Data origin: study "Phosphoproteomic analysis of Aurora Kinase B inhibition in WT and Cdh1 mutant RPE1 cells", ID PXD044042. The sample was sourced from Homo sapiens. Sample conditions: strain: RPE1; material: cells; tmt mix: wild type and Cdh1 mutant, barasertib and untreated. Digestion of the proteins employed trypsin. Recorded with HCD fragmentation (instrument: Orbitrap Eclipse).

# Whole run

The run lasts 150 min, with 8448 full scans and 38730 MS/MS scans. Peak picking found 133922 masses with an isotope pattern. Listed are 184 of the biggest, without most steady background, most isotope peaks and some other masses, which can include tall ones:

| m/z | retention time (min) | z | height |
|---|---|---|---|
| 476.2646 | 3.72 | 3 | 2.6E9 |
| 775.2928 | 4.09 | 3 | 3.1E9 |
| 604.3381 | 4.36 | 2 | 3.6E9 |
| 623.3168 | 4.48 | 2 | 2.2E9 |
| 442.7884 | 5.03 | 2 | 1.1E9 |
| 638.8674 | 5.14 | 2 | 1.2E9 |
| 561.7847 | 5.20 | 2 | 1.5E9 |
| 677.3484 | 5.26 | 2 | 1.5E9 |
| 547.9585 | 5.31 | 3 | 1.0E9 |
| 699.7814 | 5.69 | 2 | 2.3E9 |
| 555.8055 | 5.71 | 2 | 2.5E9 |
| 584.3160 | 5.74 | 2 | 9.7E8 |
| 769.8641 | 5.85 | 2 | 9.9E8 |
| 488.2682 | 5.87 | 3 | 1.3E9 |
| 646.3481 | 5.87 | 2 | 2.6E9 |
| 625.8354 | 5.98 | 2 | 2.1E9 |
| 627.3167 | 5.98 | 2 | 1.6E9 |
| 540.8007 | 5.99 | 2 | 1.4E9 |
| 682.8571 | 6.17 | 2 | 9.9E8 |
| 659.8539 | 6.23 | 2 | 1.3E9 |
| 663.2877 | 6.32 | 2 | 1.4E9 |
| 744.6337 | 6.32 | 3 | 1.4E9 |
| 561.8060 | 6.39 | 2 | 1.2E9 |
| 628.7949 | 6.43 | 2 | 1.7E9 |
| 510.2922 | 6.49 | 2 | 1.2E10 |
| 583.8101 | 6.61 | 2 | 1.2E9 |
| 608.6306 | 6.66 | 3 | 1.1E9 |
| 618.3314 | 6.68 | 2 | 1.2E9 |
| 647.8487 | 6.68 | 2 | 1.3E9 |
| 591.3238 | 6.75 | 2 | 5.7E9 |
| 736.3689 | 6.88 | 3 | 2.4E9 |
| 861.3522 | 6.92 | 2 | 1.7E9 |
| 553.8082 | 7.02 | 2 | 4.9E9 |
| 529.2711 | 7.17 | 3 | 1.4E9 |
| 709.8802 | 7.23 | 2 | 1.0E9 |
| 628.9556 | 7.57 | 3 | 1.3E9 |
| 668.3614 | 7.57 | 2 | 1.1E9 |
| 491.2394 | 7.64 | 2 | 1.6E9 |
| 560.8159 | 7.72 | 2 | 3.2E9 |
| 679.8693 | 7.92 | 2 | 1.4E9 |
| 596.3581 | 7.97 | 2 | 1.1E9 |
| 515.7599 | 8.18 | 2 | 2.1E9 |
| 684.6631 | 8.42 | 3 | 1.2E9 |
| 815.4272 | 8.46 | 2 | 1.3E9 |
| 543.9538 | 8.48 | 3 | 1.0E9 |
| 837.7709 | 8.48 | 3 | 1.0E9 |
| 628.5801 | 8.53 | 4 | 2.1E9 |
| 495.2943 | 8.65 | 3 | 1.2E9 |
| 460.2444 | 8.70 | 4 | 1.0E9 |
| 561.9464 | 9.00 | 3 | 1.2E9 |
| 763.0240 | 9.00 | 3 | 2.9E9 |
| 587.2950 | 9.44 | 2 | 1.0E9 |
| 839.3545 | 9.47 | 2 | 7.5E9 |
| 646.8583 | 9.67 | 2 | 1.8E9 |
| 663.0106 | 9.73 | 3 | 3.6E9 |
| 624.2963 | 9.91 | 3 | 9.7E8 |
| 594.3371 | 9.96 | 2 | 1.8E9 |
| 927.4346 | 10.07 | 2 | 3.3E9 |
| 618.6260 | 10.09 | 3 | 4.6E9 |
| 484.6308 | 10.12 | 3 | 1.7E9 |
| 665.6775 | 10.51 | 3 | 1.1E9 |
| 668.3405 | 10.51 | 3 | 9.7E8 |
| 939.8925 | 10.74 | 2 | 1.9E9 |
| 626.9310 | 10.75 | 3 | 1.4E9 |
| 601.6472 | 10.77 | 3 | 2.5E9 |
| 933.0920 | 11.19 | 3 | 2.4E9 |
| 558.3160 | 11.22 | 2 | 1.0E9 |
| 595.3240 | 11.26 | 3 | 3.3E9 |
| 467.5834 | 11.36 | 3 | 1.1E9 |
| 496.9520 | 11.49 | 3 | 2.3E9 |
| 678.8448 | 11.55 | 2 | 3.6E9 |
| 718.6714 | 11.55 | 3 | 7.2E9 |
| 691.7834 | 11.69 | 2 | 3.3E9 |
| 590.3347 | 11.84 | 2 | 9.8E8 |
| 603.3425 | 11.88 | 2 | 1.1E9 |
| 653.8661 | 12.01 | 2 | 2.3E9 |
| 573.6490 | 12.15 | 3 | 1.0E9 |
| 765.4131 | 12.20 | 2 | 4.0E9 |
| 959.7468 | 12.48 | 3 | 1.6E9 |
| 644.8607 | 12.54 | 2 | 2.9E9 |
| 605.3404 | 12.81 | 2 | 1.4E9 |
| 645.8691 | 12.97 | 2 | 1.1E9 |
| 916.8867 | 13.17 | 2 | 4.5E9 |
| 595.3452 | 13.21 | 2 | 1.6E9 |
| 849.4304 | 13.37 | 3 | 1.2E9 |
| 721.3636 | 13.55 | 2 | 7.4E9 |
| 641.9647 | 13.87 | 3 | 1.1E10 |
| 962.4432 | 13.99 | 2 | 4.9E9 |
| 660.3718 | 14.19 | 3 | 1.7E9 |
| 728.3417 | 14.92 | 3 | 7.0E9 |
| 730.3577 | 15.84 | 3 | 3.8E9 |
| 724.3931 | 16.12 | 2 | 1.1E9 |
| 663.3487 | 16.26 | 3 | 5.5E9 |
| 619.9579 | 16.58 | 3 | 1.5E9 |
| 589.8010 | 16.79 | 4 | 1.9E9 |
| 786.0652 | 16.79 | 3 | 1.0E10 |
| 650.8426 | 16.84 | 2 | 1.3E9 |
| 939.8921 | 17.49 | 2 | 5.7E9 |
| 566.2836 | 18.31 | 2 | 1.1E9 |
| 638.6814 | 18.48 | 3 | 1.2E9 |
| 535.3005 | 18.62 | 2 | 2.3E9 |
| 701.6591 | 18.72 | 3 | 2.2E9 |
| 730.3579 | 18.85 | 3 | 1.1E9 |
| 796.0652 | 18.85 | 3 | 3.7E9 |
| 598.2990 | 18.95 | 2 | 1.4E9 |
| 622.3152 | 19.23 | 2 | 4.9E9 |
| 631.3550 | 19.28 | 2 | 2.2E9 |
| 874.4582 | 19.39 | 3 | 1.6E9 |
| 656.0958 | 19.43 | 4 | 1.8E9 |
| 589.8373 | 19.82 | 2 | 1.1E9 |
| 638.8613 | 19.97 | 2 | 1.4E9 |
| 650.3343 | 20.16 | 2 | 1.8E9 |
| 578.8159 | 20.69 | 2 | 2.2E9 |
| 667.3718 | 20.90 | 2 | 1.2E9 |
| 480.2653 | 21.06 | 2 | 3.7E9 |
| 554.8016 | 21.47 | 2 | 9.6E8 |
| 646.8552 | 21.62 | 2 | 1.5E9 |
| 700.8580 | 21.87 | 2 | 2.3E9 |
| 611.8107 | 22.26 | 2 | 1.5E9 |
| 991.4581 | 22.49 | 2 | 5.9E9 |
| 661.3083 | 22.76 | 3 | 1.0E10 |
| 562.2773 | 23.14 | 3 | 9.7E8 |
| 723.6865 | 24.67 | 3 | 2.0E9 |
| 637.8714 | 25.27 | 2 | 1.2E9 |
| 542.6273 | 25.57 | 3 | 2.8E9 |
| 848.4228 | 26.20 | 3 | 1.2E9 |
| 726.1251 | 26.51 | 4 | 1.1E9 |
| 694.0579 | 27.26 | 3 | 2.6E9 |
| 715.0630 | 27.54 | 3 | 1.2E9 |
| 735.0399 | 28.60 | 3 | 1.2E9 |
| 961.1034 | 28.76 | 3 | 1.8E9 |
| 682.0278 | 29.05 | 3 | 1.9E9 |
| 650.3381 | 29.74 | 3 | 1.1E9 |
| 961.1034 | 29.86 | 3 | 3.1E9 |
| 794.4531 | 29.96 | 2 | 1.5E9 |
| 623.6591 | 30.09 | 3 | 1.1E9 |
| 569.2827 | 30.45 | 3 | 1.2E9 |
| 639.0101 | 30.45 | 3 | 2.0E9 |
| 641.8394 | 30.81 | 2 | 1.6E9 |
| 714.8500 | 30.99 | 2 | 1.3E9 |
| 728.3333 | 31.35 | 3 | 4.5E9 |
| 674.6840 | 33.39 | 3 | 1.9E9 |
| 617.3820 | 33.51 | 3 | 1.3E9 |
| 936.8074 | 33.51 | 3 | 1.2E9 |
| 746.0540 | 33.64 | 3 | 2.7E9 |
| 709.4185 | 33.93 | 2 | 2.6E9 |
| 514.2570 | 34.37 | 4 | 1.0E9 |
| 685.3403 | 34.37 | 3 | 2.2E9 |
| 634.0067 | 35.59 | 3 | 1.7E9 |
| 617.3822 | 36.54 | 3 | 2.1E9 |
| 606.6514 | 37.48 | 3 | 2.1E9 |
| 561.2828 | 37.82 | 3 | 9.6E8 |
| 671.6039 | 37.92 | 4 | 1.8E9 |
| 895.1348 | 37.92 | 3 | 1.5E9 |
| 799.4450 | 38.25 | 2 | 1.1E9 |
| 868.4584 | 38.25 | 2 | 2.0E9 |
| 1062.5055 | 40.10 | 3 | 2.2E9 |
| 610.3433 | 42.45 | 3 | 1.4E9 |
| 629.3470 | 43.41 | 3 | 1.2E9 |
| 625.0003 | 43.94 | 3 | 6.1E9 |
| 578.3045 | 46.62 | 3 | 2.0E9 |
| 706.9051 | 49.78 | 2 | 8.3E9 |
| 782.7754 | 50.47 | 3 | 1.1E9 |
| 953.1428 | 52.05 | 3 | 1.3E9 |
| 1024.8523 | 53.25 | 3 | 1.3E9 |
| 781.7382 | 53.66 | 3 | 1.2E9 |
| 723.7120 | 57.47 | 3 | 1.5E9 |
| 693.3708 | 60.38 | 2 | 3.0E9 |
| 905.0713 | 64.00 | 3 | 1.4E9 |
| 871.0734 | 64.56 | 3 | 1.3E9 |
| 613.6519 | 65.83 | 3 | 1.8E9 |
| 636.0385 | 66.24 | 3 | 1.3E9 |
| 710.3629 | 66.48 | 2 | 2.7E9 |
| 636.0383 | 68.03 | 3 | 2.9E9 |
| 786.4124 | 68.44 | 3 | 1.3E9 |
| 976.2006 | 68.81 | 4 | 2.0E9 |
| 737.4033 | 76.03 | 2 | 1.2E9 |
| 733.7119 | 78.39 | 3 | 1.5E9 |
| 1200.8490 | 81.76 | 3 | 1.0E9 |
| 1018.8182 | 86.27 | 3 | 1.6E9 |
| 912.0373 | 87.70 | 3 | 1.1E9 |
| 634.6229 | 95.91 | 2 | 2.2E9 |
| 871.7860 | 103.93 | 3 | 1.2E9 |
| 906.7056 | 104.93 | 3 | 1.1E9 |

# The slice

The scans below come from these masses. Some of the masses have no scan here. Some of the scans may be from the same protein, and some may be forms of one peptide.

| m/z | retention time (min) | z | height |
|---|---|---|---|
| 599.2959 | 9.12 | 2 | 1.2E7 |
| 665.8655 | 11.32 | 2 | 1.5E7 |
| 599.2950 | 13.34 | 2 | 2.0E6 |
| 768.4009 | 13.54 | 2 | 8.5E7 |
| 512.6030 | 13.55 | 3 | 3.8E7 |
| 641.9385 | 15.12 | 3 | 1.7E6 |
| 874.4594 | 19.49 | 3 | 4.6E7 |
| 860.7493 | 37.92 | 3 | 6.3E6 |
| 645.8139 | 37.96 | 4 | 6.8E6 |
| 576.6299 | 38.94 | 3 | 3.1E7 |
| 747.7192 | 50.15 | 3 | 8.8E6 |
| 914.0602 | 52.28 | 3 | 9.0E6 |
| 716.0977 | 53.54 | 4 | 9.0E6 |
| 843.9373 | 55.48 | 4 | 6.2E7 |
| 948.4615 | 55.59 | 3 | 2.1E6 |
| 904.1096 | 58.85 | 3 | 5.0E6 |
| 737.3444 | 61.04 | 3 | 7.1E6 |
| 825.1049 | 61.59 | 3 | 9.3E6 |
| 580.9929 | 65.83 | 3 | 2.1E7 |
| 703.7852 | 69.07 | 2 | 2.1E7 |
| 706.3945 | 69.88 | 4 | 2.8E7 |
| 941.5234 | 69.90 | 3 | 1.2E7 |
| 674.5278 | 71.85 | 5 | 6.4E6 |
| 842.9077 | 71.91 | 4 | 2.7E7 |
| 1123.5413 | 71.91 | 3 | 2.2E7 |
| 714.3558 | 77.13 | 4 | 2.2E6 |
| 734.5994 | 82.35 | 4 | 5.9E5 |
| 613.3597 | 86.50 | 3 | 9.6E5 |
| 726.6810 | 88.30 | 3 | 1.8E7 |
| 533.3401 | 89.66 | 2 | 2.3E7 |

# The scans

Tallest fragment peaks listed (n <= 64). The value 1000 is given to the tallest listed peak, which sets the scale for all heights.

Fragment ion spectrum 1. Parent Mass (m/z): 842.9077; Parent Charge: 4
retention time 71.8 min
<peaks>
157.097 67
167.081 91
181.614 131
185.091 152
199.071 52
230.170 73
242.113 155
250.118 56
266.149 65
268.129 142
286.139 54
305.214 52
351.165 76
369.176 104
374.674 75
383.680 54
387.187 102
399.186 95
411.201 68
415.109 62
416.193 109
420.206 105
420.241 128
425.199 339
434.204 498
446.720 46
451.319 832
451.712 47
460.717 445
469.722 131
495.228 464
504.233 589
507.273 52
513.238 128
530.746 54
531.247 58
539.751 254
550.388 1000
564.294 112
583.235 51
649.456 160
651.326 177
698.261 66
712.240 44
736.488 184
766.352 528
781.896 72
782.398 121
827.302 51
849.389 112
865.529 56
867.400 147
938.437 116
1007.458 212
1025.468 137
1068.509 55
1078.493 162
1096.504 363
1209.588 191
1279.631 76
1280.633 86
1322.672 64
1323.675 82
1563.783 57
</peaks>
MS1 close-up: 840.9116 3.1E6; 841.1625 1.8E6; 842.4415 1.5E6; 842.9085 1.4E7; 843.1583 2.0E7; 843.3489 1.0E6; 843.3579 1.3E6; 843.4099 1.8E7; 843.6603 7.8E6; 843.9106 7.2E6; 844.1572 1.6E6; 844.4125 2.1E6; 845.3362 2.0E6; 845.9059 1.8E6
Sequence: [TMTpro]-DSGSDTASAIIPSTTPSVDS[Phospho]DDESVVK[TMTpro]
Posterior probability: 0.55
Close rivals: [TMTpro]-DSGSDTASAIIPSTTPS[Phospho]VDSDDESVVK[TMTpro], probability 0.25; [TMTpro]-DSGSDTASAIIPSTT[Phospho]PSVDSDDESVVK[TMTpro], probability 0.10; [TMTpro]-DSGSDTASAIIPS[Phospho]TTPSVDSDDESVVK[TMTpro], probability 0.05
Assigned peaks (first sequence): 550.388: y2, 451.319: y1, 766.352: b5, 1096.504: b9, 1007.458: b8-H2O, 1209.588: b10, 736.488: y4, 651.326: b4, 1078.493: b9-H2O, 649.456: y3, 185.091: internal PS, 867.400: b6, 268.129: internal PST-H2O, 1025.468: b8, 420.241: b1, 782.398: y12-H3PO4++ 13C, 938.437: b7, 849.389: b6-H2O, 564.294: b3, 387.187: internal PSTT, 399.186: internal PSVD, 167.081: internal PS-H2O, 1280.633: y9-H3PO4 13C, 1323.675: b11 13C, 1279.631: y9-H3PO4, 781.896: y12-H3PO4++, 157.097: internal PS-CO, 1322.672: b11, 865.529: y5, 1068.509: a9, 286.139: internal PST, 305.214: whole tag, 507.273: b2

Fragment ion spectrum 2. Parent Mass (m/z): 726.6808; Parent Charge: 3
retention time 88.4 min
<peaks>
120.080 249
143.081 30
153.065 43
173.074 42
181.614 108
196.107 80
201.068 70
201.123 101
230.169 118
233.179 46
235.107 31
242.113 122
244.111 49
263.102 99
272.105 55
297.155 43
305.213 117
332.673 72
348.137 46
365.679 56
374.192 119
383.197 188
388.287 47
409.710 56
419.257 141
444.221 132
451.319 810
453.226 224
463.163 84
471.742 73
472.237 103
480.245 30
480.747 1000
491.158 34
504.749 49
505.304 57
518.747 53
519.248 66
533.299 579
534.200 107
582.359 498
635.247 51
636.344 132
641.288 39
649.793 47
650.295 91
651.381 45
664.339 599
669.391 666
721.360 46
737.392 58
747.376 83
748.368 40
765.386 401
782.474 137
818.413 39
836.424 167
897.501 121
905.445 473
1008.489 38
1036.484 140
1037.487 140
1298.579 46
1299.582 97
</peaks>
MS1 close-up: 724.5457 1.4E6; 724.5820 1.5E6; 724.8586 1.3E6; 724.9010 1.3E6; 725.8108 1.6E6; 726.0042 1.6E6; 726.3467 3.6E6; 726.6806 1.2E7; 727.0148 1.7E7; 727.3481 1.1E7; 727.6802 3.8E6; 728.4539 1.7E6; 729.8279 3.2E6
Sequence: [TMTpro]-NNMTAS[Phospho]MFDLSMK[TMTpro]
Posterior probability: 0.99
Assigned peaks: 451.319: y1, 669.391: y3, 664.339: b3, 533.299: b2, 582.359: y2, 905.445: b6-H3PO4, 765.386: b4, 120.080: imm F, 836.424: b5, 419.257: b1, 1036.484: b7-H3PO4, 1037.487: b7-H3PO4 13C, 782.474: y4, 636.344: a3, 897.501: y5, 305.213: whole tag, 201.123: internal LS, 263.102: internal FD, 747.376: b4-H2O, 737.392: a4, 505.304: a2, 1298.579: b9-H3PO4, 651.381: y3-H2O, 818.413: b5-H2O, 235.107: internal FD-CO

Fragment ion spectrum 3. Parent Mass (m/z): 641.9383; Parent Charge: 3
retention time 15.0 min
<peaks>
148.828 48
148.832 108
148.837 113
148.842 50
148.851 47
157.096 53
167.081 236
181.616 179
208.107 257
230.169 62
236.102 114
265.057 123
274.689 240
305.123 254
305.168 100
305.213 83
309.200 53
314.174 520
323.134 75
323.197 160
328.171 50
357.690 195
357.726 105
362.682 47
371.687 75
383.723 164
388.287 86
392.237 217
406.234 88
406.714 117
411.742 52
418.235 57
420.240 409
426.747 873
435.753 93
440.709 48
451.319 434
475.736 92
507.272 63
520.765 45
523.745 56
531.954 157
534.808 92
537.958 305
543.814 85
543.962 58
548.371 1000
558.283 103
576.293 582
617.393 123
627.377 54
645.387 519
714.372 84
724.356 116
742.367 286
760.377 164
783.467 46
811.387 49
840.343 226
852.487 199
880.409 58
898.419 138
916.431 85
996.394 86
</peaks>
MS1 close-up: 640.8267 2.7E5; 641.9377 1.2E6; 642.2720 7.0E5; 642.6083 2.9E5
Sequence: [TMTpro]-DSS[Phospho]PSSS[Phospho]PS[Phospho]PK[TMTpro]
Posterior probability: 0.85
Close rivals: [TMTpro]-DSS[Phospho]PSS[Phospho]SPS[Phospho]PK[TMTpro], probability 0.10
Assigned peaks (first sequence): 548.371: y2, 576.293: b3-H3PO4, 451.319: y1, 420.240: b1, 274.689: y2++, 840.343: b5-H2O, 760.377: b5-H3PO4, 617.393: y3-H3PO4, 406.714: y4++, 357.726: y4-H3PO4++, 305.213: whole tag, 507.272: b2, 309.200: y3-H3PO4++

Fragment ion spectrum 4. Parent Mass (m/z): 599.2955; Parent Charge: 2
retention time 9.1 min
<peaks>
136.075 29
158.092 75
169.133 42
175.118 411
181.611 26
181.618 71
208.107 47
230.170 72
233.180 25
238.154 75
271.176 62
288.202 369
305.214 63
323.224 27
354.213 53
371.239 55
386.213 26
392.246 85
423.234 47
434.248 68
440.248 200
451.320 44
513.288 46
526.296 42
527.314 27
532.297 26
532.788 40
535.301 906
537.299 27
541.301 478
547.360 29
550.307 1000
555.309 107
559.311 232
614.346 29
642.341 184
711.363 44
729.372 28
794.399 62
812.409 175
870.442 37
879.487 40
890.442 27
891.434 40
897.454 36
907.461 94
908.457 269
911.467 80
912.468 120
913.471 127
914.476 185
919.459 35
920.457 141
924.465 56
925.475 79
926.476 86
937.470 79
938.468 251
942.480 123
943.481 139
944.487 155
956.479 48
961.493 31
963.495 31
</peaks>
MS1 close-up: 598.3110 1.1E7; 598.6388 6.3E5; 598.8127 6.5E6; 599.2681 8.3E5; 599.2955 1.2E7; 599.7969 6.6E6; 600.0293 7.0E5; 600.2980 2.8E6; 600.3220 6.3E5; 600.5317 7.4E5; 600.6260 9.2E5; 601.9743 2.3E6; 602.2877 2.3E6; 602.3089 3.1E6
Sequence: [TMTpro]-SYSST[Phospho]LR
Posterior probability: 0.95
Assigned peaks: 550.307: precursor-H3PO4++, 175.118: y1, 288.202: y2, 642.341: b3, 812.409: b5-H3PO4, 555.309: b2, 392.246: b1, 158.092: y1-NH3, 305.214: whole tag, 271.176: y2-NH3, 371.239: y3-H3PO4, 711.363: b4-H2O, 614.346: a3, 136.075: imm Y, 729.372: b4, 537.299: b2-H2O, 527.314: a2

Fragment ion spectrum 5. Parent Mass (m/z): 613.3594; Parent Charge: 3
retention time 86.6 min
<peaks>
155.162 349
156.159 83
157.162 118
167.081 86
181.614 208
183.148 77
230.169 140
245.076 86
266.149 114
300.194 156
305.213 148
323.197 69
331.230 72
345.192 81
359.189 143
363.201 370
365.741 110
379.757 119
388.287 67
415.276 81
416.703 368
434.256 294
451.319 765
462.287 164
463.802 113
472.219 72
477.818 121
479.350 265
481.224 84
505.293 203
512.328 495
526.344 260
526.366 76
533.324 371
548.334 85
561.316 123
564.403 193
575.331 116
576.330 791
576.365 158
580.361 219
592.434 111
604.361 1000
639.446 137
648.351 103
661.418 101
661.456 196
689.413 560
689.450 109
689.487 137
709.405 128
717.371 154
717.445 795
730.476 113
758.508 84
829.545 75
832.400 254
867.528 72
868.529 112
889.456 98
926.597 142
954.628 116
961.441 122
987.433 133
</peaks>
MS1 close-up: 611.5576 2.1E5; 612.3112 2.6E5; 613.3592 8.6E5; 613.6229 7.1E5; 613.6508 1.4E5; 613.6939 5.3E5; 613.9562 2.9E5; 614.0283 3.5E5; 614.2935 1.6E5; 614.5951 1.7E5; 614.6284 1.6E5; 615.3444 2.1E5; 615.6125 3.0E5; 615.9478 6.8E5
Sequence: none found

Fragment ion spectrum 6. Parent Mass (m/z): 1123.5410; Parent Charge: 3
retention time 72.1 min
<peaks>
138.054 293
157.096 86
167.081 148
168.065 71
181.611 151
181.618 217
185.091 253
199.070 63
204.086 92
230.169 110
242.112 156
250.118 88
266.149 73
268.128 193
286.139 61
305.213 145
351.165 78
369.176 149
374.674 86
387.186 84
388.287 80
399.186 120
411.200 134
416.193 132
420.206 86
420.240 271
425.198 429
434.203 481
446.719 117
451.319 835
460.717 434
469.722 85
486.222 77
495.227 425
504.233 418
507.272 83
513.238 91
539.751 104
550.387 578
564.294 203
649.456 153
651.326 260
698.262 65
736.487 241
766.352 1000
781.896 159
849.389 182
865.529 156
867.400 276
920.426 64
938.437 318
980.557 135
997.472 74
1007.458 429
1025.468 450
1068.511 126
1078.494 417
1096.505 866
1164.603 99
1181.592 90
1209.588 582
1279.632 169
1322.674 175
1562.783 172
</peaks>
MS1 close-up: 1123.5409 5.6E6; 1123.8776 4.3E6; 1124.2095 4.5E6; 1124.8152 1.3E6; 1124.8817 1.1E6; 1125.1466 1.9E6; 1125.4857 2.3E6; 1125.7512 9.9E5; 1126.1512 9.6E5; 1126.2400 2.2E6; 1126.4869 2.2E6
Sequence: [TMTpro]-DSGSDTASAIIPSTTPSVDS[Phospho]DDESVVK[TMTpro]
Posterior probability: 0.95
Assigned peaks: 766.352: b5, 1096.505: b9, 451.319: y1, 1209.588: b10, 550.387: y2, 1025.468: b8, 1007.458: b8-H2O, 1078.494: b9-H2O, 938.437: b7, 867.400: b6, 420.240: b1, 651.326: b4, 185.091: internal PS, 736.487: y4, 564.294: b3, 268.128: internal PST-H2O, 849.389: b6-H2O, 1322.674: b11, 1562.783: y12-H3PO4, 1279.632: y9-H3PO4, 781.896: y12-H3PO4++, 865.529: y5, 649.456: y3, 167.081: internal PS-H2O, 305.213: whole tag, 980.557: y6, 1068.511: a9, 399.186: internal PSVD, 1164.603: y8-H3PO4, 1181.592: a10, 157.096: internal PS-CO, 387.186: internal PSTT, 507.272: b2, 997.472: a8, 920.426: b7-H2O, 286.139: internal PST

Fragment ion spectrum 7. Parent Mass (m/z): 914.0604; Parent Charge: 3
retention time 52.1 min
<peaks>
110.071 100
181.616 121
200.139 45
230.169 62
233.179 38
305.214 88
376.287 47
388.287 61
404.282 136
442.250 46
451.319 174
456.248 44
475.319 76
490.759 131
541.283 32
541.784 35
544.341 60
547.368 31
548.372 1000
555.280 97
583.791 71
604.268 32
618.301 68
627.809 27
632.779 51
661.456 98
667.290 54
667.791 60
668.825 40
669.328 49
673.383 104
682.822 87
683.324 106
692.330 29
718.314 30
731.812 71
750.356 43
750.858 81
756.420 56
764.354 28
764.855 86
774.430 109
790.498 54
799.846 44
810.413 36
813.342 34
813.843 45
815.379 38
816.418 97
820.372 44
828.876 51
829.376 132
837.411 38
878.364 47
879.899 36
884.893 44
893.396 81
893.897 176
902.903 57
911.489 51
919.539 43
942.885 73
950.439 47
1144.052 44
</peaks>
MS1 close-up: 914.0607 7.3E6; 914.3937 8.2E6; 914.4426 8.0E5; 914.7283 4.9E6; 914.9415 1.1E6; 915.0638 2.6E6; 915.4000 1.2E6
Sequence: [TMTpro]-VAS[Phospho]ETHS[Phospho]EGS[Phospho]EYEELPK[TMTpro]
Posterior probability: 0.60
Close rivals: [TMTpro]-VAS[Phospho]ETHS[Phospho]EGSEY[Phospho]EELPK[TMTpro], probability 0.30
Assigned peaks (first sequence): 548.372: y2, 451.319: y1, 404.282: b1, 774.430: b5-H3PO4, 673.383: b4-H3PO4, 110.071: imm H, 661.456: y3, 305.214: whole tag, 475.319: b2, 544.341: b3-H3PO4, 790.498: y4, 632.779: b9-H3PO4++, 911.489: b6-H3PO4, 376.287: a1, 456.248: b6-H3PO4++, 919.539: y5, 604.268: b8-H3PO4++

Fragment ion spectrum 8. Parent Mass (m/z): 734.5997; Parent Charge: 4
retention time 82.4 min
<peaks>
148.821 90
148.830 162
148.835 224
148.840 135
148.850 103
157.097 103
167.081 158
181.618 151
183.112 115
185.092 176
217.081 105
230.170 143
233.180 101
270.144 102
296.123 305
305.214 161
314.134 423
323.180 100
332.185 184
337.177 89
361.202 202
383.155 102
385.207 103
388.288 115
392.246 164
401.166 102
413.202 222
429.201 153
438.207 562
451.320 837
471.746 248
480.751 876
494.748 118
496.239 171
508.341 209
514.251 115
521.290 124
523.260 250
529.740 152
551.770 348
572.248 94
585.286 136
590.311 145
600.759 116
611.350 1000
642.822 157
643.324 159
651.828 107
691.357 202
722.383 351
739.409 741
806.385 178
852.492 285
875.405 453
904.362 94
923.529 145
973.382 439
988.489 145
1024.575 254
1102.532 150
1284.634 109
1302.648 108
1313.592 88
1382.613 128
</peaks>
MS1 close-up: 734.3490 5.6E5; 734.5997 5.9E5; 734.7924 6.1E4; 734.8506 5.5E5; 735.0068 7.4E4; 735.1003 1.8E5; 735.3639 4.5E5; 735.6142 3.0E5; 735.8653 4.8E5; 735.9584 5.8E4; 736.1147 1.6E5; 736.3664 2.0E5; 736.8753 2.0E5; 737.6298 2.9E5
Sequence: [TMTpro]-SES[Phospho]TDS[Phospho]LGGLSPSEVTAIQC[Carbamidomethyl]K[TMTpro] picked at isotope +1
Posterior probability: 0.85
Close rivals: [TMTpro]-SEST[Phospho]DS[Phospho]LGGLSPSEVTAIQC[Carbamidomethyl]K[TMTpro] picked at isotope +1, probability 0.10
Assigned peaks (first sequence): 611.350: y2, 451.320: y1, 739.409: y3, 973.382: b6-H3PO4, 314.134: internal PSE, 722.383: y3-NH3, 296.123: internal PSE-H2O, 852.492: y4, 1024.575: y6, 413.202: internal PSEV, 691.357: b4-H3PO4, 806.385: b5-H3PO4, 392.246: b1, 305.214: whole tag, 923.529: y5, 590.311: b3-H3PO4, 585.286: internal PSEVTA, 521.290: b2, 514.251: internal PSEVT, 385.207: internal LSPS, 401.166: internal SPSE, 904.362: b5, 1313.592: b10-H3PO4

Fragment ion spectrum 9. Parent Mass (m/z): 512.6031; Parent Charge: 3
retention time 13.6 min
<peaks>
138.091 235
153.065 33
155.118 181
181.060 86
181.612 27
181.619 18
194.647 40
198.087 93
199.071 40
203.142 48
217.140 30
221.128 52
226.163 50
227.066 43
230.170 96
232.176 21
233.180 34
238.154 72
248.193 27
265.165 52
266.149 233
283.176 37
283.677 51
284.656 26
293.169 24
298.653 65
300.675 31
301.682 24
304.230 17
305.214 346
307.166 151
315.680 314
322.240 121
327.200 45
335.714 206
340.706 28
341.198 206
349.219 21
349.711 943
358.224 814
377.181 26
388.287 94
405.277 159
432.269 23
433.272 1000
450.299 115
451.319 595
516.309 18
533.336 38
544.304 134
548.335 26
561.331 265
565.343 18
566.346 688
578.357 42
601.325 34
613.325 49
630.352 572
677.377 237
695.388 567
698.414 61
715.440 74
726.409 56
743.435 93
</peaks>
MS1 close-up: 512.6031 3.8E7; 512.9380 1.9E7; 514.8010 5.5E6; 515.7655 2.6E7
Sequence: [TMTpro]-QQS[Phospho]IEDK[TMTpro]
Posterior probability: 0.99
Assigned peaks: 433.272: b1, 566.346: y2, 451.319: y1, 630.352: b3-H3PO4, 695.388: y3, 305.214: whole tag, 561.331: b2, 677.377: y3-H2O, 405.277: a1, 544.304: b2-NH3, 743.435: b4-H3PO4, 283.677: y2++, 226.163: y1++, 533.336: a2, 548.335: y2-H2O

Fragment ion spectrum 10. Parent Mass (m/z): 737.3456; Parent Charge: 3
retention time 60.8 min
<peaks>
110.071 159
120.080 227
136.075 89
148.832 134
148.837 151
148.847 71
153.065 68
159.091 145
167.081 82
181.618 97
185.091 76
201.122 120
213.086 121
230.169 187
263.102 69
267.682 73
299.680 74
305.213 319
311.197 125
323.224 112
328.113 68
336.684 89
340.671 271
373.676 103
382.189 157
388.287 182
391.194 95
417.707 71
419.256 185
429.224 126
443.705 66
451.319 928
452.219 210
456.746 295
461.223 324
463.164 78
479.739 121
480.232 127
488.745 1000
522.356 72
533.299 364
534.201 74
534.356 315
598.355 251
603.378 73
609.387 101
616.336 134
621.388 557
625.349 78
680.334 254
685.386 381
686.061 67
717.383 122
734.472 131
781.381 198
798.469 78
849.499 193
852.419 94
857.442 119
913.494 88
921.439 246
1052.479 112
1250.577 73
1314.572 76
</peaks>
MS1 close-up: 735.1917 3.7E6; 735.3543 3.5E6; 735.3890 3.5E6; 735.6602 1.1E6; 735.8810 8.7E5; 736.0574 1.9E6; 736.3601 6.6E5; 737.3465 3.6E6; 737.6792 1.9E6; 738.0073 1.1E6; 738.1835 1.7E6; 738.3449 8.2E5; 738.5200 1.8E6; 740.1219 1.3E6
Relative to scan 2, this peptide measures about 31.99 Da heavier. Recurring here: scan 2's b1, b2 and y1.
Sequence: [TMTpro]-NNM[Oxidation]TAS[Phospho]MFDLSM[Oxidation]K[TMTpro]
Posterior probability: 0.99
Assigned peaks: 451.319: y1, 621.388: y3-CH4SO, 685.386: y3, 533.299: b2, 305.213: whole tag, 534.356: y2-CH4SO, 680.334: b3, 598.355: y2, 921.439: b6-H3PO4, 120.080: imm F, 781.381: b4, 849.499: y5-CH4SO, 419.256: b1, 616.336: b3-CH4SO, 734.472: y4-CH4SO, 717.383: b4-CH4SO, 1052.479: b7-H3PO4, 852.419: b5, 913.494: y5, 798.469: y4, 1314.572: b9-H3PO4, 299.680: y2++, 267.682: y2-CH4SO++

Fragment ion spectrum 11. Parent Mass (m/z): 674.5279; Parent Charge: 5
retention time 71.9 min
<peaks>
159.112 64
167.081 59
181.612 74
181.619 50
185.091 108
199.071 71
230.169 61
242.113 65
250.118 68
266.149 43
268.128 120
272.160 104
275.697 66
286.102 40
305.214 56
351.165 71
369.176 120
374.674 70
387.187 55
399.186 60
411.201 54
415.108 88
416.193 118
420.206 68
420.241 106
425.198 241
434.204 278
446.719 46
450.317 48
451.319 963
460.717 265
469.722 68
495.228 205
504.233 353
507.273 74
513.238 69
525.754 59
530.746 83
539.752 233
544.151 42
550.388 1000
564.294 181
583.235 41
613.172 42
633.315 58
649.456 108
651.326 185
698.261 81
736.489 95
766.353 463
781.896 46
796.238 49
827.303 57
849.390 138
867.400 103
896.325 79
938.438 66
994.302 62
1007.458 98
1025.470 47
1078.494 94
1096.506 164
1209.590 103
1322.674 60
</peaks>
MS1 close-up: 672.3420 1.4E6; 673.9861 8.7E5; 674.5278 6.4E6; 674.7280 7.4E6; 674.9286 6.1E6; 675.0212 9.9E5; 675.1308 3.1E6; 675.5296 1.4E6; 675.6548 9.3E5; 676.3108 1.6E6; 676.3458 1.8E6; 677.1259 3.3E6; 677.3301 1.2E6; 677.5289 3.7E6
Sequence: [TMTpro]-DSGSDTASAIIPSTTPS[Phospho]VDSDDESVVK[TMTpro]
Posterior probability: 0.35
Close rivals: [TMTpro]-DSGSDTASAIIPSTTPSVDS[Phospho]DDESVVK[TMTpro], probability 0.30; [TMTpro]-DSGSDTASAIIPSTT[Phospho]PSVDSDDESVVK[TMTpro], probability 0.15; [TMTpro]-DSGSDTASAIIPS[Phospho]TTPSVDSDDESVVK[TMTpro], probability 0.05
Assigned peaks (first sequence): 550.388: y2, 451.319: y1, 766.353: b5, 651.326: b4, 564.294: b3, 1096.506: b9, 849.390: b6-H2O, 185.091: internal PS, 649.456: y3, 420.241: b1, 272.160: internal SAI, 867.400: b6, 1209.590: b10, 1007.458: b8-H2O, 736.489: y4, 1078.494: b9-H2O, 507.273: b2, 275.697: y2++, 938.438: b7, 1322.674: b11, 167.081: internal PS-H2O, 633.315: b4-H2O, 305.214: whole tag, 387.187: internal PSTT, 1025.470: b8, 781.896: y12-H3PO4++

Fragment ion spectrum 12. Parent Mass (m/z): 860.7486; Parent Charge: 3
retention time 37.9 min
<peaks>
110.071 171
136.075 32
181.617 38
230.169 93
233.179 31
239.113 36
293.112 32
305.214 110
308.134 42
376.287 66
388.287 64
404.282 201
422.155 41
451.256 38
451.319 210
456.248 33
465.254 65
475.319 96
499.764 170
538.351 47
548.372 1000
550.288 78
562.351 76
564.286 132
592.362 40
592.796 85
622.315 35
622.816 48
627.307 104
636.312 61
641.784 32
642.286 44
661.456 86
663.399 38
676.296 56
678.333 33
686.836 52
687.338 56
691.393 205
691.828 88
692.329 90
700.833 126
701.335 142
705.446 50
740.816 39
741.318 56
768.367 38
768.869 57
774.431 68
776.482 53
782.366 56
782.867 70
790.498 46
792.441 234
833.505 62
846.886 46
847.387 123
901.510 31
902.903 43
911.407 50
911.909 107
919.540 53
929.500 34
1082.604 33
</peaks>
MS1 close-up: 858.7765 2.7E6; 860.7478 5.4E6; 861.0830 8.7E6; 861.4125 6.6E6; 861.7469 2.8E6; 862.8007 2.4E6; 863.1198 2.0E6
Sequence: [TMTpro]-VASETHS[Phospho]EGSEYEELPK[TMTpro]
Posterior probability: 0.99
Assigned peaks: 548.372: y2, 792.441: b5, 451.319: y1, 691.393: b4, 404.282: b1, 110.071: imm H, 499.764: b7-H3PO4++, 701.335: b11-H3PO4++ 13C, 564.286: b8-H3PO4++, 700.833: b11-H3PO4++, 305.214: whole tag, 911.909: b14-H3PO4++ 13C, 475.319: b2, 661.456: y3, 592.796: b9-H3PO4++, 562.351: b3, 782.867: b12-H3PO4++ 13C, 774.431: b5-H2O, 376.287: a1, 465.254: b6++, 636.312: b10-H3PO4++, 676.296: b10-H2O++, 782.366: b12-H3PO4++, 741.318: b11-H2O++ 13C, 919.540: y5, 911.407: b14-H3PO4++, 846.886: b13-H3PO4++, 790.498: y4, 642.286: b9++ 13C, 422.155: internal EYE, 740.816: b11-H2O++, 663.399: a4, 239.113: internal TH, 929.500: b6, 456.248: b6-H2O++, 1082.604: y6, 641.784: b9++, 293.112: internal EY, 136.075: imm Y, 901.510: a6

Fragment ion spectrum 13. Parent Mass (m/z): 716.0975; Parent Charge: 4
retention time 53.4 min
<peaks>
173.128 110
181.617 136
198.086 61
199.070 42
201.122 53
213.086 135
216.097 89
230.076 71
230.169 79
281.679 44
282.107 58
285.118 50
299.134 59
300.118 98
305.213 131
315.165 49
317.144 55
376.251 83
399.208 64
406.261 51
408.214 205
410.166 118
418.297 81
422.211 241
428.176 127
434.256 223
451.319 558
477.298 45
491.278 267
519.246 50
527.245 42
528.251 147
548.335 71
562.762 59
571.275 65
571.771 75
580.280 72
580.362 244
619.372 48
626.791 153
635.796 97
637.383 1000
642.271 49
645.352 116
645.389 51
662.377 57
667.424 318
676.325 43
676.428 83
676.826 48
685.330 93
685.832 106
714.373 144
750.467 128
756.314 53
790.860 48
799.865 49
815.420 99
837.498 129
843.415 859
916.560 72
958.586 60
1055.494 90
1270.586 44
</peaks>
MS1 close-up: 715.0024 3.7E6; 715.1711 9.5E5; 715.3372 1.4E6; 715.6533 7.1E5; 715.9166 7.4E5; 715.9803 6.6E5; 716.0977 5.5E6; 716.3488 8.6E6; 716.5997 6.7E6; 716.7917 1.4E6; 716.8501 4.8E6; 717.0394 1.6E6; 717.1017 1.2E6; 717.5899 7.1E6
Sequence: [TMTpro]-EGPGS[Phospho]EPDSQVDGGLSGASLGEK[TMTpro]
Posterior probability: 0.99
Assigned peaks: 637.383: y3, 843.415: b6-H3PO4, 451.319: y1, 491.278: b2, 580.362: y2, 434.256: b1, 714.373: b5-H3PO4, 213.086: internal PD, 305.213: whole tag, 837.498: y5, 750.467: y4, 428.176: internal PDSQ, 645.352: b4, 173.128: internal LS-CO, 300.118: internal PDS, 1055.494: b8-H3PO4, 216.097: internal SQ, 230.076: internal DGG, 198.086: internal SQ-H2O, 282.107: internal PDS-H2O, 201.122: internal LS, 406.261: a1, 315.165: internal SQV, 642.271: internal PDSQVD, 619.372: y3-H2O, 281.679: y2-H2O++, 1270.586: b10-H3PO4, 527.245: internal PDSQV

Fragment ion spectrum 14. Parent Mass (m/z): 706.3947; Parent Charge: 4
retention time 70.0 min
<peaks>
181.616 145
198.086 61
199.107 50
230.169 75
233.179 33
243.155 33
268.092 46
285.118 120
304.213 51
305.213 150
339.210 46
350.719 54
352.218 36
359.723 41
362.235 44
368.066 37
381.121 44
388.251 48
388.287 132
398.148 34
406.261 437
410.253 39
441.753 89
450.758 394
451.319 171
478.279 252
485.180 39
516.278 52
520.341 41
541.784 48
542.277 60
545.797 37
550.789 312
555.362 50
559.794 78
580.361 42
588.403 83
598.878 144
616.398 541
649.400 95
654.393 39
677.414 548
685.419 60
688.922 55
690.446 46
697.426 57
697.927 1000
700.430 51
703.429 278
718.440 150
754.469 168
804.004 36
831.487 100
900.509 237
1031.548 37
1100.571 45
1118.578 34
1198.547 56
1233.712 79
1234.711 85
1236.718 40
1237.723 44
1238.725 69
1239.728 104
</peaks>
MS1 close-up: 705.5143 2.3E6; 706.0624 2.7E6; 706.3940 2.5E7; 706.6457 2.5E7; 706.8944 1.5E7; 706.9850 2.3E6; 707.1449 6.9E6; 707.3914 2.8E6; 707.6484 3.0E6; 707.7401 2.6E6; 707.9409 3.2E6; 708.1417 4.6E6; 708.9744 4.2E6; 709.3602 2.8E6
Sequence: [TMTpro]-TPLSQS[Phospho]MSVLPTSK[TMTpro]PEK[TMTpro]
Posterior probability: 0.99
Assigned peaks: 697.927: y7++, 677.414: y3, 616.398: b3, 406.261: b1, 703.429: b4, 900.509: b6-H3PO4, 451.319: y1, 754.469: y8++, 305.213: whole tag, 718.440: internal PTSK[TMTpro], 598.878: y5++, 831.487: b5, 649.400: y6++, 588.403: a3, 685.419: b4-H2O, 1198.547: b8-H2O, 688.922: y7-H2O++, 555.362: y4++, 199.107: internal PT, 339.210: y3++, 580.361: y2, 520.341: internal SK[TMTpro], 1031.548: b7-H3PO4, 804.004: y9++, 1118.578: b8-H3PO4

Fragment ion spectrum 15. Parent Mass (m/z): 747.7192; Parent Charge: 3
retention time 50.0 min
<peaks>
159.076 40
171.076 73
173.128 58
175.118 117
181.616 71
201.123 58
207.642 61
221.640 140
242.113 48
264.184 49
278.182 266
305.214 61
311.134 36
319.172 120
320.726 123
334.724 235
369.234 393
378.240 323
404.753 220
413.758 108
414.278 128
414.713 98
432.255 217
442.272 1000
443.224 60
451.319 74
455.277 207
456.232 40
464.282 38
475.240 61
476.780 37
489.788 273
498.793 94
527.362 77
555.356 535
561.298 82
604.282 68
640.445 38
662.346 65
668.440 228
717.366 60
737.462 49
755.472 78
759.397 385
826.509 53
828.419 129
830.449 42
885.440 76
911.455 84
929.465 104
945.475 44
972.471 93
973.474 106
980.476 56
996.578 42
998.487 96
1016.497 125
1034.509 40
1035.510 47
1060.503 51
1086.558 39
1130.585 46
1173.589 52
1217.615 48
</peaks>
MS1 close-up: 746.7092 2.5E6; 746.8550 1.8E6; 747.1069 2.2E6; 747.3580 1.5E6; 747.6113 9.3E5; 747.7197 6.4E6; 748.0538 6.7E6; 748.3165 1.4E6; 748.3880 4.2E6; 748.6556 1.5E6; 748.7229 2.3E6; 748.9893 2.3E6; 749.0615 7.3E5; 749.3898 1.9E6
Sequence: [TMTpro]-HIISATSLSTS[Phospho]PTELGSR
Posterior probability: 0.85
Close rivals: [TMTpro]-HIISAT[Phospho]SLSTSPTELGSR, probability 0.10
Assigned peaks (first sequence): 442.272: b1, 555.356: b2, 369.234: b4-H2O++, 759.397: y7, 378.240: b4++, 278.182: b2++, 334.724: b3++, 668.440: b3, 404.753: b5-H2O++, 432.255: y4, 455.277: b6-H2O++, 221.640: b1++, 828.419: y8-H3PO4, 414.278: a1, 1016.497: y10-H3PO4, 319.172: y3, 175.118: y1, 413.758: b5++, 929.465: y9-H3PO4, 414.713: y8-H3PO4++, 498.793: b7-H2O++, 561.298: y5, 755.472: b4, 527.362: a2, 662.346: y6, 305.214: whole tag, 201.123: internal IS, 173.128: internal IS-CO, 826.509: b5, 737.462: b4-H2O, 996.578: b7-H2O, 159.076: internal SA, 640.445: a3, 464.282: b6++

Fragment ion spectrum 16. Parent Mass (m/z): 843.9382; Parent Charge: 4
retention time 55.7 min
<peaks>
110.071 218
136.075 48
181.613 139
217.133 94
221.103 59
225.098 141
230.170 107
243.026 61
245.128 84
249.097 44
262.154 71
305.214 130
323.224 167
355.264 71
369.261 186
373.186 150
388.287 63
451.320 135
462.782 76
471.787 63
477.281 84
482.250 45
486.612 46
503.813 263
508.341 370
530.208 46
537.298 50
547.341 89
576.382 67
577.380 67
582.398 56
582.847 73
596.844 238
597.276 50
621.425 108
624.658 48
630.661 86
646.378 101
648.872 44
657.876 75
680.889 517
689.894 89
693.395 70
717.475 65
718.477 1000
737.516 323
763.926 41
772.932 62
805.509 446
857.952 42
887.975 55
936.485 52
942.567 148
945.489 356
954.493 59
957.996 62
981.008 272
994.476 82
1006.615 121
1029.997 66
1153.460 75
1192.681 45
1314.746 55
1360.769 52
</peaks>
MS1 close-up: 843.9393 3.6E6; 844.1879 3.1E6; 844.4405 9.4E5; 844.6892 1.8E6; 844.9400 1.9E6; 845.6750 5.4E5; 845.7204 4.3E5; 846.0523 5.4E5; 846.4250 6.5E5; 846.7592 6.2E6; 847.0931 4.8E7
Sequence: [TMTpro]-K[TMTpro]PGDGEVS[Phospho]PSTEDAPFQHSPLGK[TMTpro]
Posterior probability: 0.98
Assigned peaks: 718.477: y4, 680.889: b8-H3PO4++, 805.509: y5, 508.341: y2, 945.489: b13-H3PO4++, 737.516: b1, 981.008: b14-H3PO4++, 503.813: b4++, 596.844: b6++, 110.071: imm H, 369.261: b1++, 373.186: internal PFQ, 942.567: y6, 225.098: internal HS, 451.320: y1, 305.214: whole tag, 1006.615: b4, 621.425: y3, 646.378: b7++, 217.133: internal PF-CO, 245.128: internal PF, 994.476: b13++, 462.782: y6-H2O++, 657.876: y9++, 693.395: y10++, 1029.997: b14++, 471.787: y6++, 957.996: y15++, 772.932: b10-H3PO4++, 1314.746: y9, 887.975: b12-H3PO4++, 1360.769: b8-H3PO4, 597.276: internal PFQHS, 530.208: internal PSTED, 1192.681: b6, 648.872: y9-H2O++

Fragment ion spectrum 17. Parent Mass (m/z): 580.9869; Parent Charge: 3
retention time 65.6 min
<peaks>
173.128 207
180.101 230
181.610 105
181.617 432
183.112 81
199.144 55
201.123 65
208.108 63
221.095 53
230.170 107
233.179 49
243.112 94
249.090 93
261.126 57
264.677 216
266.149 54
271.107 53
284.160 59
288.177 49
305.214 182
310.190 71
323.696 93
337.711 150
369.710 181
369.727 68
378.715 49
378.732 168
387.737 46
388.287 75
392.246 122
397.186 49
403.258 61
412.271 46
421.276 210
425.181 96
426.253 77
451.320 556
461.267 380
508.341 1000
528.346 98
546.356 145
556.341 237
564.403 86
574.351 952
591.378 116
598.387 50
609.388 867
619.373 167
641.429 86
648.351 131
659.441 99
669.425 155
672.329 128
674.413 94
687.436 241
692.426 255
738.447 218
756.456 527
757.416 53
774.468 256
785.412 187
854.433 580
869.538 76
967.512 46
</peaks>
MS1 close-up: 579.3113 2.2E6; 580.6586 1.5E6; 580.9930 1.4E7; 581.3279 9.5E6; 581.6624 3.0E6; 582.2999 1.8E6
Sequence: [TMTpro]-SS[Phospho]LLSLM[Oxidation]TGK[TMTpro]
Posterior probability: 0.98
Assigned peaks: 508.341: y2, 574.351: b3-H3PO4, 609.388: y3, 854.433: b5-H2O, 451.320: y1, 461.267: b2-H3PO4, 774.468: b5-H3PO4, 692.426: y4-CH4SO, 687.436: b4-H3PO4, 173.128: internal LS-CO, 785.412: b4, 305.214: whole tag, 369.710: y4-H2O++, 672.329: b3, 392.246: b1, 591.378: y3-H2O, 249.090: internal M[Oxidation]T, 183.112: internal LS-H2O, 426.253: y5-H2O++, 201.123: internal LS, 261.126: internal LM[Oxidation], 757.416: a4, 221.095: internal M[Oxidation]T-CO, 378.715: y4++, 967.512: b6-H2O

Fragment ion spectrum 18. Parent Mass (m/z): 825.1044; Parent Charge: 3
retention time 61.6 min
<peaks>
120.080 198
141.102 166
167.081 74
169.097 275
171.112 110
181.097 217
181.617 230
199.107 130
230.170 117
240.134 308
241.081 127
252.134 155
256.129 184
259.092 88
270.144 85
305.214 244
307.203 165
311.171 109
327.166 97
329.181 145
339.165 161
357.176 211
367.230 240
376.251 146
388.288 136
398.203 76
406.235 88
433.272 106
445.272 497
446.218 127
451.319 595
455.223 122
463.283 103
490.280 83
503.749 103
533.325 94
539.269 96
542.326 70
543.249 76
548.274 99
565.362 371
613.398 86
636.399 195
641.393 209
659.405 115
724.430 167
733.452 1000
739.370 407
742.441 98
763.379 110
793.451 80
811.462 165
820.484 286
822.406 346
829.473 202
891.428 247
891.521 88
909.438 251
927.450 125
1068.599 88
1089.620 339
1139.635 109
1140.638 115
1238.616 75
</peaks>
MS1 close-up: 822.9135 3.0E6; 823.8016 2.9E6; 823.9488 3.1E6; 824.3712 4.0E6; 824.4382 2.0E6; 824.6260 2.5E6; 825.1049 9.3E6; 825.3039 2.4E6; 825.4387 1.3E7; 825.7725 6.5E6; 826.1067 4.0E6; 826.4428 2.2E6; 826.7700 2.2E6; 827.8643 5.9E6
Sequence: [TMTpro]-AS[Phospho]PVTSPAAAFPTASPANK[TMTpro]
Posterior probability: 0.99
Assigned peaks: 733.452: y4, 451.319: y1, 445.272: b2-H3PO4, 739.370: b4, 565.362: y2, 822.406: b5-H2O, 1089.620: y8, 240.134: internal PAA, 820.484: y5, 169.097: internal PA, 909.438: b6-H2O, 305.214: whole tag, 367.230: y4++, 181.097: internal PT-H2O, 357.176: internal TSPA, 641.393: b4-H3PO4, 829.473: b6-H3PO4, 120.080: imm F, 636.399: y3, 256.129: internal SPA, 141.102: internal PA-CO, 252.134: internal PTA-H2O, 376.251: b1, 199.107: internal PT, 927.450: b6, 1140.638: b10-H3PO4 13C, 171.112: internal PT-CO, 1139.635: b10-H3PO4, 311.171: internal PAAA, 742.441: b5-H3PO4, 327.166: internal SPAA, 891.521: y6, 1068.599: b9-H3PO4, 270.144: internal PTA, 543.249: b2, 542.326: b3-H3PO4

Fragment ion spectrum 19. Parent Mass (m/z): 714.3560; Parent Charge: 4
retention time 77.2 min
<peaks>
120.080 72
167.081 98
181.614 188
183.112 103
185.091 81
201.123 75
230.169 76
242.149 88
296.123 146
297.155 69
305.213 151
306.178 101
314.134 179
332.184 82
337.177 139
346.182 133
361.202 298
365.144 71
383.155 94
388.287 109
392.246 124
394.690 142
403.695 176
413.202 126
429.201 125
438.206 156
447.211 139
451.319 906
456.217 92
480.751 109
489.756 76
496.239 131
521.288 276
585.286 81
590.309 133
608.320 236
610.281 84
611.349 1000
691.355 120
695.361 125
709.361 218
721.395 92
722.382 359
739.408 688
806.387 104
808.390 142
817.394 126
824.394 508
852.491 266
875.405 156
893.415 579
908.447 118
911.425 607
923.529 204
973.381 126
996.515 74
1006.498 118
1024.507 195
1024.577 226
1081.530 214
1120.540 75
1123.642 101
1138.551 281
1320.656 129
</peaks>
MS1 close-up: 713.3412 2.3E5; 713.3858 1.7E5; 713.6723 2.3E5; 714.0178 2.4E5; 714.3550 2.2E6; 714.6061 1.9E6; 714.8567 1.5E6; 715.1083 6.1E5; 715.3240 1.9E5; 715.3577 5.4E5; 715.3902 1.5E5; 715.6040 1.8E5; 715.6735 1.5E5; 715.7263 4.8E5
Sequence: [TMTpro]-SESTDSLGGLS[Phospho]PSEVTAIQC[Carbamidomethyl]K[TMTpro]
Posterior probability: 0.90
Close rivals: [TMTpro]-SESTDSLGGLSPS[Phospho]EVTAIQC[Carbamidomethyl]K[TMTpro], probability 0.10
Assigned peaks (first sequence): 611.349: y2, 451.319: y1, 739.408: y3, 911.425: b6, 893.415: b6-H2O, 824.394: b5, 722.382: y3-NH3, 1138.551: b9, 521.288: b2, 852.491: y4, 608.320: b3, 1024.577: y6, 709.361: b4, 1081.530: b8, 923.529: y5, 1024.507: b7, 314.134: internal PSE, 305.213: whole tag, 296.123: internal PSE-H2O, 590.309: b3-H2O, 1320.656: b11-H3PO4, 413.202: internal PSEV, 392.246: b1, 691.355: b4-H2O, 1006.498: b7-H2O, 806.387: b5-H2O, 183.112: internal SL-H2O, 1123.642: y7, 306.178: y2++, 167.081: internal PS-H2O, 721.395: y3-H2O, 242.149: internal IQ, 185.091: internal PS, 585.286: internal PSEVTA, 1120.540: b9-H2O, 201.123: internal SL, 996.515: a7

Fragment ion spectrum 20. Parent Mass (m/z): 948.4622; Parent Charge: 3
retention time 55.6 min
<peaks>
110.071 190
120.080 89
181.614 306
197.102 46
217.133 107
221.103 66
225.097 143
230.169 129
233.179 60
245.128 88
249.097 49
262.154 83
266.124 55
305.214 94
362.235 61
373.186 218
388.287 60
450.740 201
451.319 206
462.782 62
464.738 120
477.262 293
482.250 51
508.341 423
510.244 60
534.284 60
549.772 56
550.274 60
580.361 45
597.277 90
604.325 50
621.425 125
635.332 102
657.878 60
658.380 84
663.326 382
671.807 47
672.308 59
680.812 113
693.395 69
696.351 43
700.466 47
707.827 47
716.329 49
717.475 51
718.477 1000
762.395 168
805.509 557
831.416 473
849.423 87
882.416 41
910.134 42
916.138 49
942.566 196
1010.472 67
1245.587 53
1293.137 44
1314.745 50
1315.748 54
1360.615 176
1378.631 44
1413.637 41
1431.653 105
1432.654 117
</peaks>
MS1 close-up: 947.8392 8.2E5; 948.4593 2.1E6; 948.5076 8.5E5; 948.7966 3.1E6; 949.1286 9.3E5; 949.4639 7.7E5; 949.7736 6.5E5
Against scan 16, the neutral mass is about 529.36 Da lighter. The peaks in common include that scan's y2, y3, y4, y5, y6, y9, y9++ and y10++. Shifted by that mass: scan 16's b4 to 477.262 (b2 here), b6 to 663.326 (b4 here).
Sequence: [TMTpro]-GDGEVS[Phospho]PSTEDAPFQHSPLGK[TMTpro]
Posterior probability: 0.70
Close rivals: [TMTpro]-GDGEVSPS[Phospho]TEDAPFQHSPLGK[TMTpro], probability 0.20; [TMTpro]-GDGEVSPST[Phospho]EDAPFQHSPLGK[TMTpro], probability 0.10
Assigned peaks (first sequence): 718.477: y4, 805.509: y5, 831.416: b6-H3PO4, 508.341: y2, 663.326: b4, 477.262: b2, 373.186: internal PFQ, 451.319: y1, 942.566: y6, 110.071: imm H, 1360.615: b11-H3PO4, 762.395: b5, 225.097: internal HS, 621.425: y3, 1432.654: b12-H3PO4 13C, 217.133: internal PF-CO, 1431.653: b12-H3PO4, 635.332: a4, 305.214: whole tag, 597.277: internal PFQHS, 120.080: imm F, 245.128: internal PF, 658.380: y9++ 13C, 693.395: y10++, 462.782: y6-H2O++, 362.235: b1, 657.878: y9++, 534.284: b3, 510.244: internal PFQH, 266.124: internal QH, 1315.748: y9 13C, 1245.587: b10-H3PO4, 1314.745: y9, 700.466: y4-H2O, 197.102: internal HS-CO

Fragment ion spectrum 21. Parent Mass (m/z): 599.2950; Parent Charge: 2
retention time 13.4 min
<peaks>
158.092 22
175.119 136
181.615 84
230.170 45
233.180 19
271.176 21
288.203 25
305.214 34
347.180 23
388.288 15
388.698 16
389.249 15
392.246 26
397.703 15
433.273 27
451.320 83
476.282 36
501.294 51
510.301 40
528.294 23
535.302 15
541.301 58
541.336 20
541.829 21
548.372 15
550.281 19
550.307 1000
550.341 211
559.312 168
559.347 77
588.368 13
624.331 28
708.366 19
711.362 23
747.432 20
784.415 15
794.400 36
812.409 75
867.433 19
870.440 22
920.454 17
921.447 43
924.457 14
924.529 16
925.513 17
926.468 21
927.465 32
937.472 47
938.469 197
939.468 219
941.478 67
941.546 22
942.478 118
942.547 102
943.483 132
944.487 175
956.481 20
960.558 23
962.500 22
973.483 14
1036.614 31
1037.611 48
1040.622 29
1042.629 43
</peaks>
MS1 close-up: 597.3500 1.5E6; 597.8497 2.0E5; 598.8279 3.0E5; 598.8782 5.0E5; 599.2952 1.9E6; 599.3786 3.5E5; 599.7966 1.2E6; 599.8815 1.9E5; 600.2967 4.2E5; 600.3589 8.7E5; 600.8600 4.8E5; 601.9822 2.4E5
Same precursor as scan 4, but 4 min later. A modification may sit on another residue here, which would move the fragments between the two sites. The peaks in common include scan 4's b1, y1 and y2.
Sequence: [TMTpro]-SYS[Phospho]STLR
Posterior probability: 0.95
Assigned peaks: 550.307: precursor-H3PO4++, 175.119: y1, 812.409: b5-H3PO4, 476.282: y4, 305.214: whole tag, 624.331: b3-H3PO4, 392.246: b1, 288.203: y2, 711.362: b4-H3PO4, 158.092: y1-NH3, 271.176: y2-NH3, 708.366: y6-H3PO4, 389.249: y3

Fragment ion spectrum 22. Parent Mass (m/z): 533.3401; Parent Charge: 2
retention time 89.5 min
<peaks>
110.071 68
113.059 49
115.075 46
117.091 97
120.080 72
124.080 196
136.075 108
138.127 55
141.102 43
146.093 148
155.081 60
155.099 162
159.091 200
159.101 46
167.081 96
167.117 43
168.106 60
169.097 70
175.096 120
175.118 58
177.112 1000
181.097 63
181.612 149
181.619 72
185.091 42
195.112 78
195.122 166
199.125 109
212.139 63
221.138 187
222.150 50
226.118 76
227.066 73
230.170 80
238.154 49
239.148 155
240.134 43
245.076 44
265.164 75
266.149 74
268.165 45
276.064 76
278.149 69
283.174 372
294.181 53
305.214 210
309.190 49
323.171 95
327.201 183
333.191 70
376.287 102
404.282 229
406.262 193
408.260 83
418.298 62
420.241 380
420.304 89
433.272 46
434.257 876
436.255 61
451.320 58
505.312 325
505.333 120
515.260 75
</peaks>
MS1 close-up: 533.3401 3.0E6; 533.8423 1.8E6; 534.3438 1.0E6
Sequence: no confident match

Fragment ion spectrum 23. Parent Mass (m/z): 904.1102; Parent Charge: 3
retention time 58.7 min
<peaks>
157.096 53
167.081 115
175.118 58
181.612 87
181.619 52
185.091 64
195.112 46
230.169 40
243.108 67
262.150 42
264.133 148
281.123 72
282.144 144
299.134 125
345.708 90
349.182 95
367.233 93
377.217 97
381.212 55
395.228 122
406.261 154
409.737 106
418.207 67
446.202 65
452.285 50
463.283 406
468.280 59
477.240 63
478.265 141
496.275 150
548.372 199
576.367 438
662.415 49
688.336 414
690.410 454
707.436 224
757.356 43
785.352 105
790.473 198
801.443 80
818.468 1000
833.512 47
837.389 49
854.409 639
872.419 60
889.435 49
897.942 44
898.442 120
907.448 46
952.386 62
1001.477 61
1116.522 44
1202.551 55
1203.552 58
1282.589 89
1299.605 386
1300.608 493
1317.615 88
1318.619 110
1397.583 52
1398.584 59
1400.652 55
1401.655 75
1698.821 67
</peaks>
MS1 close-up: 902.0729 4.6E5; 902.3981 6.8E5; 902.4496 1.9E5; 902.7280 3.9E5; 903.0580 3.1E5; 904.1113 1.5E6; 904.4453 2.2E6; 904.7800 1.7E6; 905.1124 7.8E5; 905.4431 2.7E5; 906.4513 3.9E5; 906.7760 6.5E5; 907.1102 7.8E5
Sequence: [TMTpro]-TGINQPPSLTPSNFPS[Phospho]PNQSSR
Posterior probability: 0.99
Assigned peaks: 818.468: b5, 854.409: y8-H3PO4, 1300.608: y12-H3PO4 13C, 690.410: b4, 576.367: b3, 688.336: y6, 463.283: b2, 1299.605: y12-H3PO4, 548.372: a3, 790.473: a5, 406.261: b1, 496.275: internal PPSLT, 264.133: internal PPS-H2O, 282.144: internal PPS, 299.134: internal PSN, 395.228: internal PPSL, 167.081: internal PS-H2O, 349.182: y3, 801.443: b5-NH3, 1401.655: y13-H3PO4 13C, 281.123: internal PSN-H2O, 243.108: internal NQ, 446.202: internal PSNF, 185.091: internal PS, 477.240: y4, 952.386: y8, 1001.477: y9-H3PO4, 1398.584: y12 13C, 175.118: y1, 1203.552: y11-H3PO4 13C, 1400.652: y13-H3PO4, 1202.551: y11-H3PO4, 157.096: internal PS-CO, 1397.583: y12, 662.415: a4, 195.112: internal PP, 897.942: y17-H3PO4++, 757.356: y7-H3PO4, 262.150: y2

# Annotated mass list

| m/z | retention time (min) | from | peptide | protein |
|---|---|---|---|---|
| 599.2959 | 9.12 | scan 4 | [TMTpro]-SYSST[Phospho]LR | MTMR10 |
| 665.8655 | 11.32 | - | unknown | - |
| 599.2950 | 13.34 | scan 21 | [TMTpro]-SYS[Phospho]STLR | MTMR10 |
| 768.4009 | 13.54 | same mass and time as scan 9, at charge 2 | [TMTpro]-QQS[Phospho]IEDK[TMTpro] | PRRC2B |
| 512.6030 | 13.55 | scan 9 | [TMTpro]-QQS[Phospho]IEDK[TMTpro] | PRRC2B |
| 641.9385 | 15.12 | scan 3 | [TMTpro]-DSS[Phospho]PSSS[Phospho]PS[Phospho]PK[TMTpro] (site uncertain) | RAB11FIP1 |
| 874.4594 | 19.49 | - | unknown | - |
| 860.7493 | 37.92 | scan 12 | [TMTpro]-VASETHS[Phospho]EGSEYEELPK[TMTpro] | PRRC2B |
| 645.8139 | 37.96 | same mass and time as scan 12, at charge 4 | [TMTpro]-VASETHS[Phospho]EGSEYEELPK[TMTpro] | PRRC2B |
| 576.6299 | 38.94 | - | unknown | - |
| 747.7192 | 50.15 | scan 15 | [TMTpro]-HIISATSLSTS[Phospho]PTELGSR (site uncertain) | PRRC2B |
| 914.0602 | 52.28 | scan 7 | [TMTpro]-VAS[Phospho]ETHS[Phospho]EGS[Phospho]EYEELPK[TMTpro] (site uncertain) | PRRC2B |
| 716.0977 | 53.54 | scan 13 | [TMTpro]-EGPGS[Phospho]EPDSQVDGGLSGASLGEK[TMTpro] | PRRC2B |
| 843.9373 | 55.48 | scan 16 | [TMTpro]-K[TMTpro]PGDGEVS[Phospho]PSTEDAPFQHSPLGK[TMTpro] | MCM3AP |
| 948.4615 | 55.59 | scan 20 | [TMTpro]-GDGEVS[Phospho]PSTEDAPFQHSPLGK[TMTpro] (site uncertain) | MCM3AP |
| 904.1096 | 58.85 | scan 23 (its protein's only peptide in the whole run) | [TMTpro]-TGINQPPSLTPSNFPS[Phospho]PNQSSR | MAML2 (rests on one peptide) |
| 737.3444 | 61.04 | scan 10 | [TMTpro]-NNM[Oxidation]TAS[Phospho]MFDLSM[Oxidation]K[TMTpro] | RAB11FIP1 (or a close relative) |
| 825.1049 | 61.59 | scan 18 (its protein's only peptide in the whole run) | [TMTpro]-AS[Phospho]PVTSPAAAFPTASPANK[TMTpro] | BAZ2A (rests on one peptide) |
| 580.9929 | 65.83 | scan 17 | [TMTpro]-SS[Phospho]LLSLM[Oxidation]TGK[TMTpro] | RAB11FIP1 |
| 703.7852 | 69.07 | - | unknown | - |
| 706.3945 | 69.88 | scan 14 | [TMTpro]-TPLSQS[Phospho]MSVLPTSK[TMTpro]PEK[TMTpro] | RAB11FIP1 |
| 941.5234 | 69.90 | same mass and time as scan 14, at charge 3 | [TMTpro]-TPLSQS[Phospho]MSVLPTSK[TMTpro]PEK[TMTpro] | RAB11FIP1 |
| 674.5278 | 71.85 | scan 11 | [TMTpro]-DSGSDTASAIIPSTTPS[Phospho]VDSDDESVVK[TMTpro] (site uncertain) | RAB11FIP1 |
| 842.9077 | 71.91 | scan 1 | [TMTpro]-DSGSDTASAIIPSTTPSVDS[Phospho]DDESVVK[TMTpro] (site uncertain) | RAB11FIP1 |
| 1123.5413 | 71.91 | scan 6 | [TMTpro]-DSGSDTASAIIPSTTPSVDS[Phospho]DDESVVK[TMTpro] | RAB11FIP1 |
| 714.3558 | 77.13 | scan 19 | [TMTpro]-SESTDSLGGLS[Phospho]PSEVTAIQC[Carbamidomethyl]K[TMTpro] (site uncertain) | MCM3AP |
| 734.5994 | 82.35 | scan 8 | [TMTpro]-SES[Phospho]TDS[Phospho]LGGLSPSEVTAIQC[Carbamidomethyl]K[TMTpro] picked at isotope +1 (site uncertain) | MCM3AP |
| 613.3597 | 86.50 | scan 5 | unknown | - |
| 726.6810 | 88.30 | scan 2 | [TMTpro]-NNMTAS[Phospho]MFDLSMK[TMTpro] | RAB11FIP1 (or a close relative) |
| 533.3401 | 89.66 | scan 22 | unknown | - |

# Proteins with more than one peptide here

- Scans 1, 2, 3, 6, 10, 11, 14 and 17: 5 peptides of Rab11 family-interacting protein 1 (RAB11FIP1, Q6WKZ4). These scans cover residues 151-163, 183-209, 229-245, 337-347 and 434-443 of its 1283 residues. 1 of the peptides could also come from a close relative.
- Scans 7, 9, 12, 13 and 15: 4 peptides of Protein PRRC2B (PRRC2B, Q5JSZ5). These scans cover residues 216-233, 478-484, 1130-1146 and 1391-1413 of its 2229 residues.
- Scans 8, 16, 19 and 20: 3 peptides of Germinal-center associated nuclear protein (MCM3AP, O60318). These scans cover residues 420-440 and 520-542 of its 1980 residues.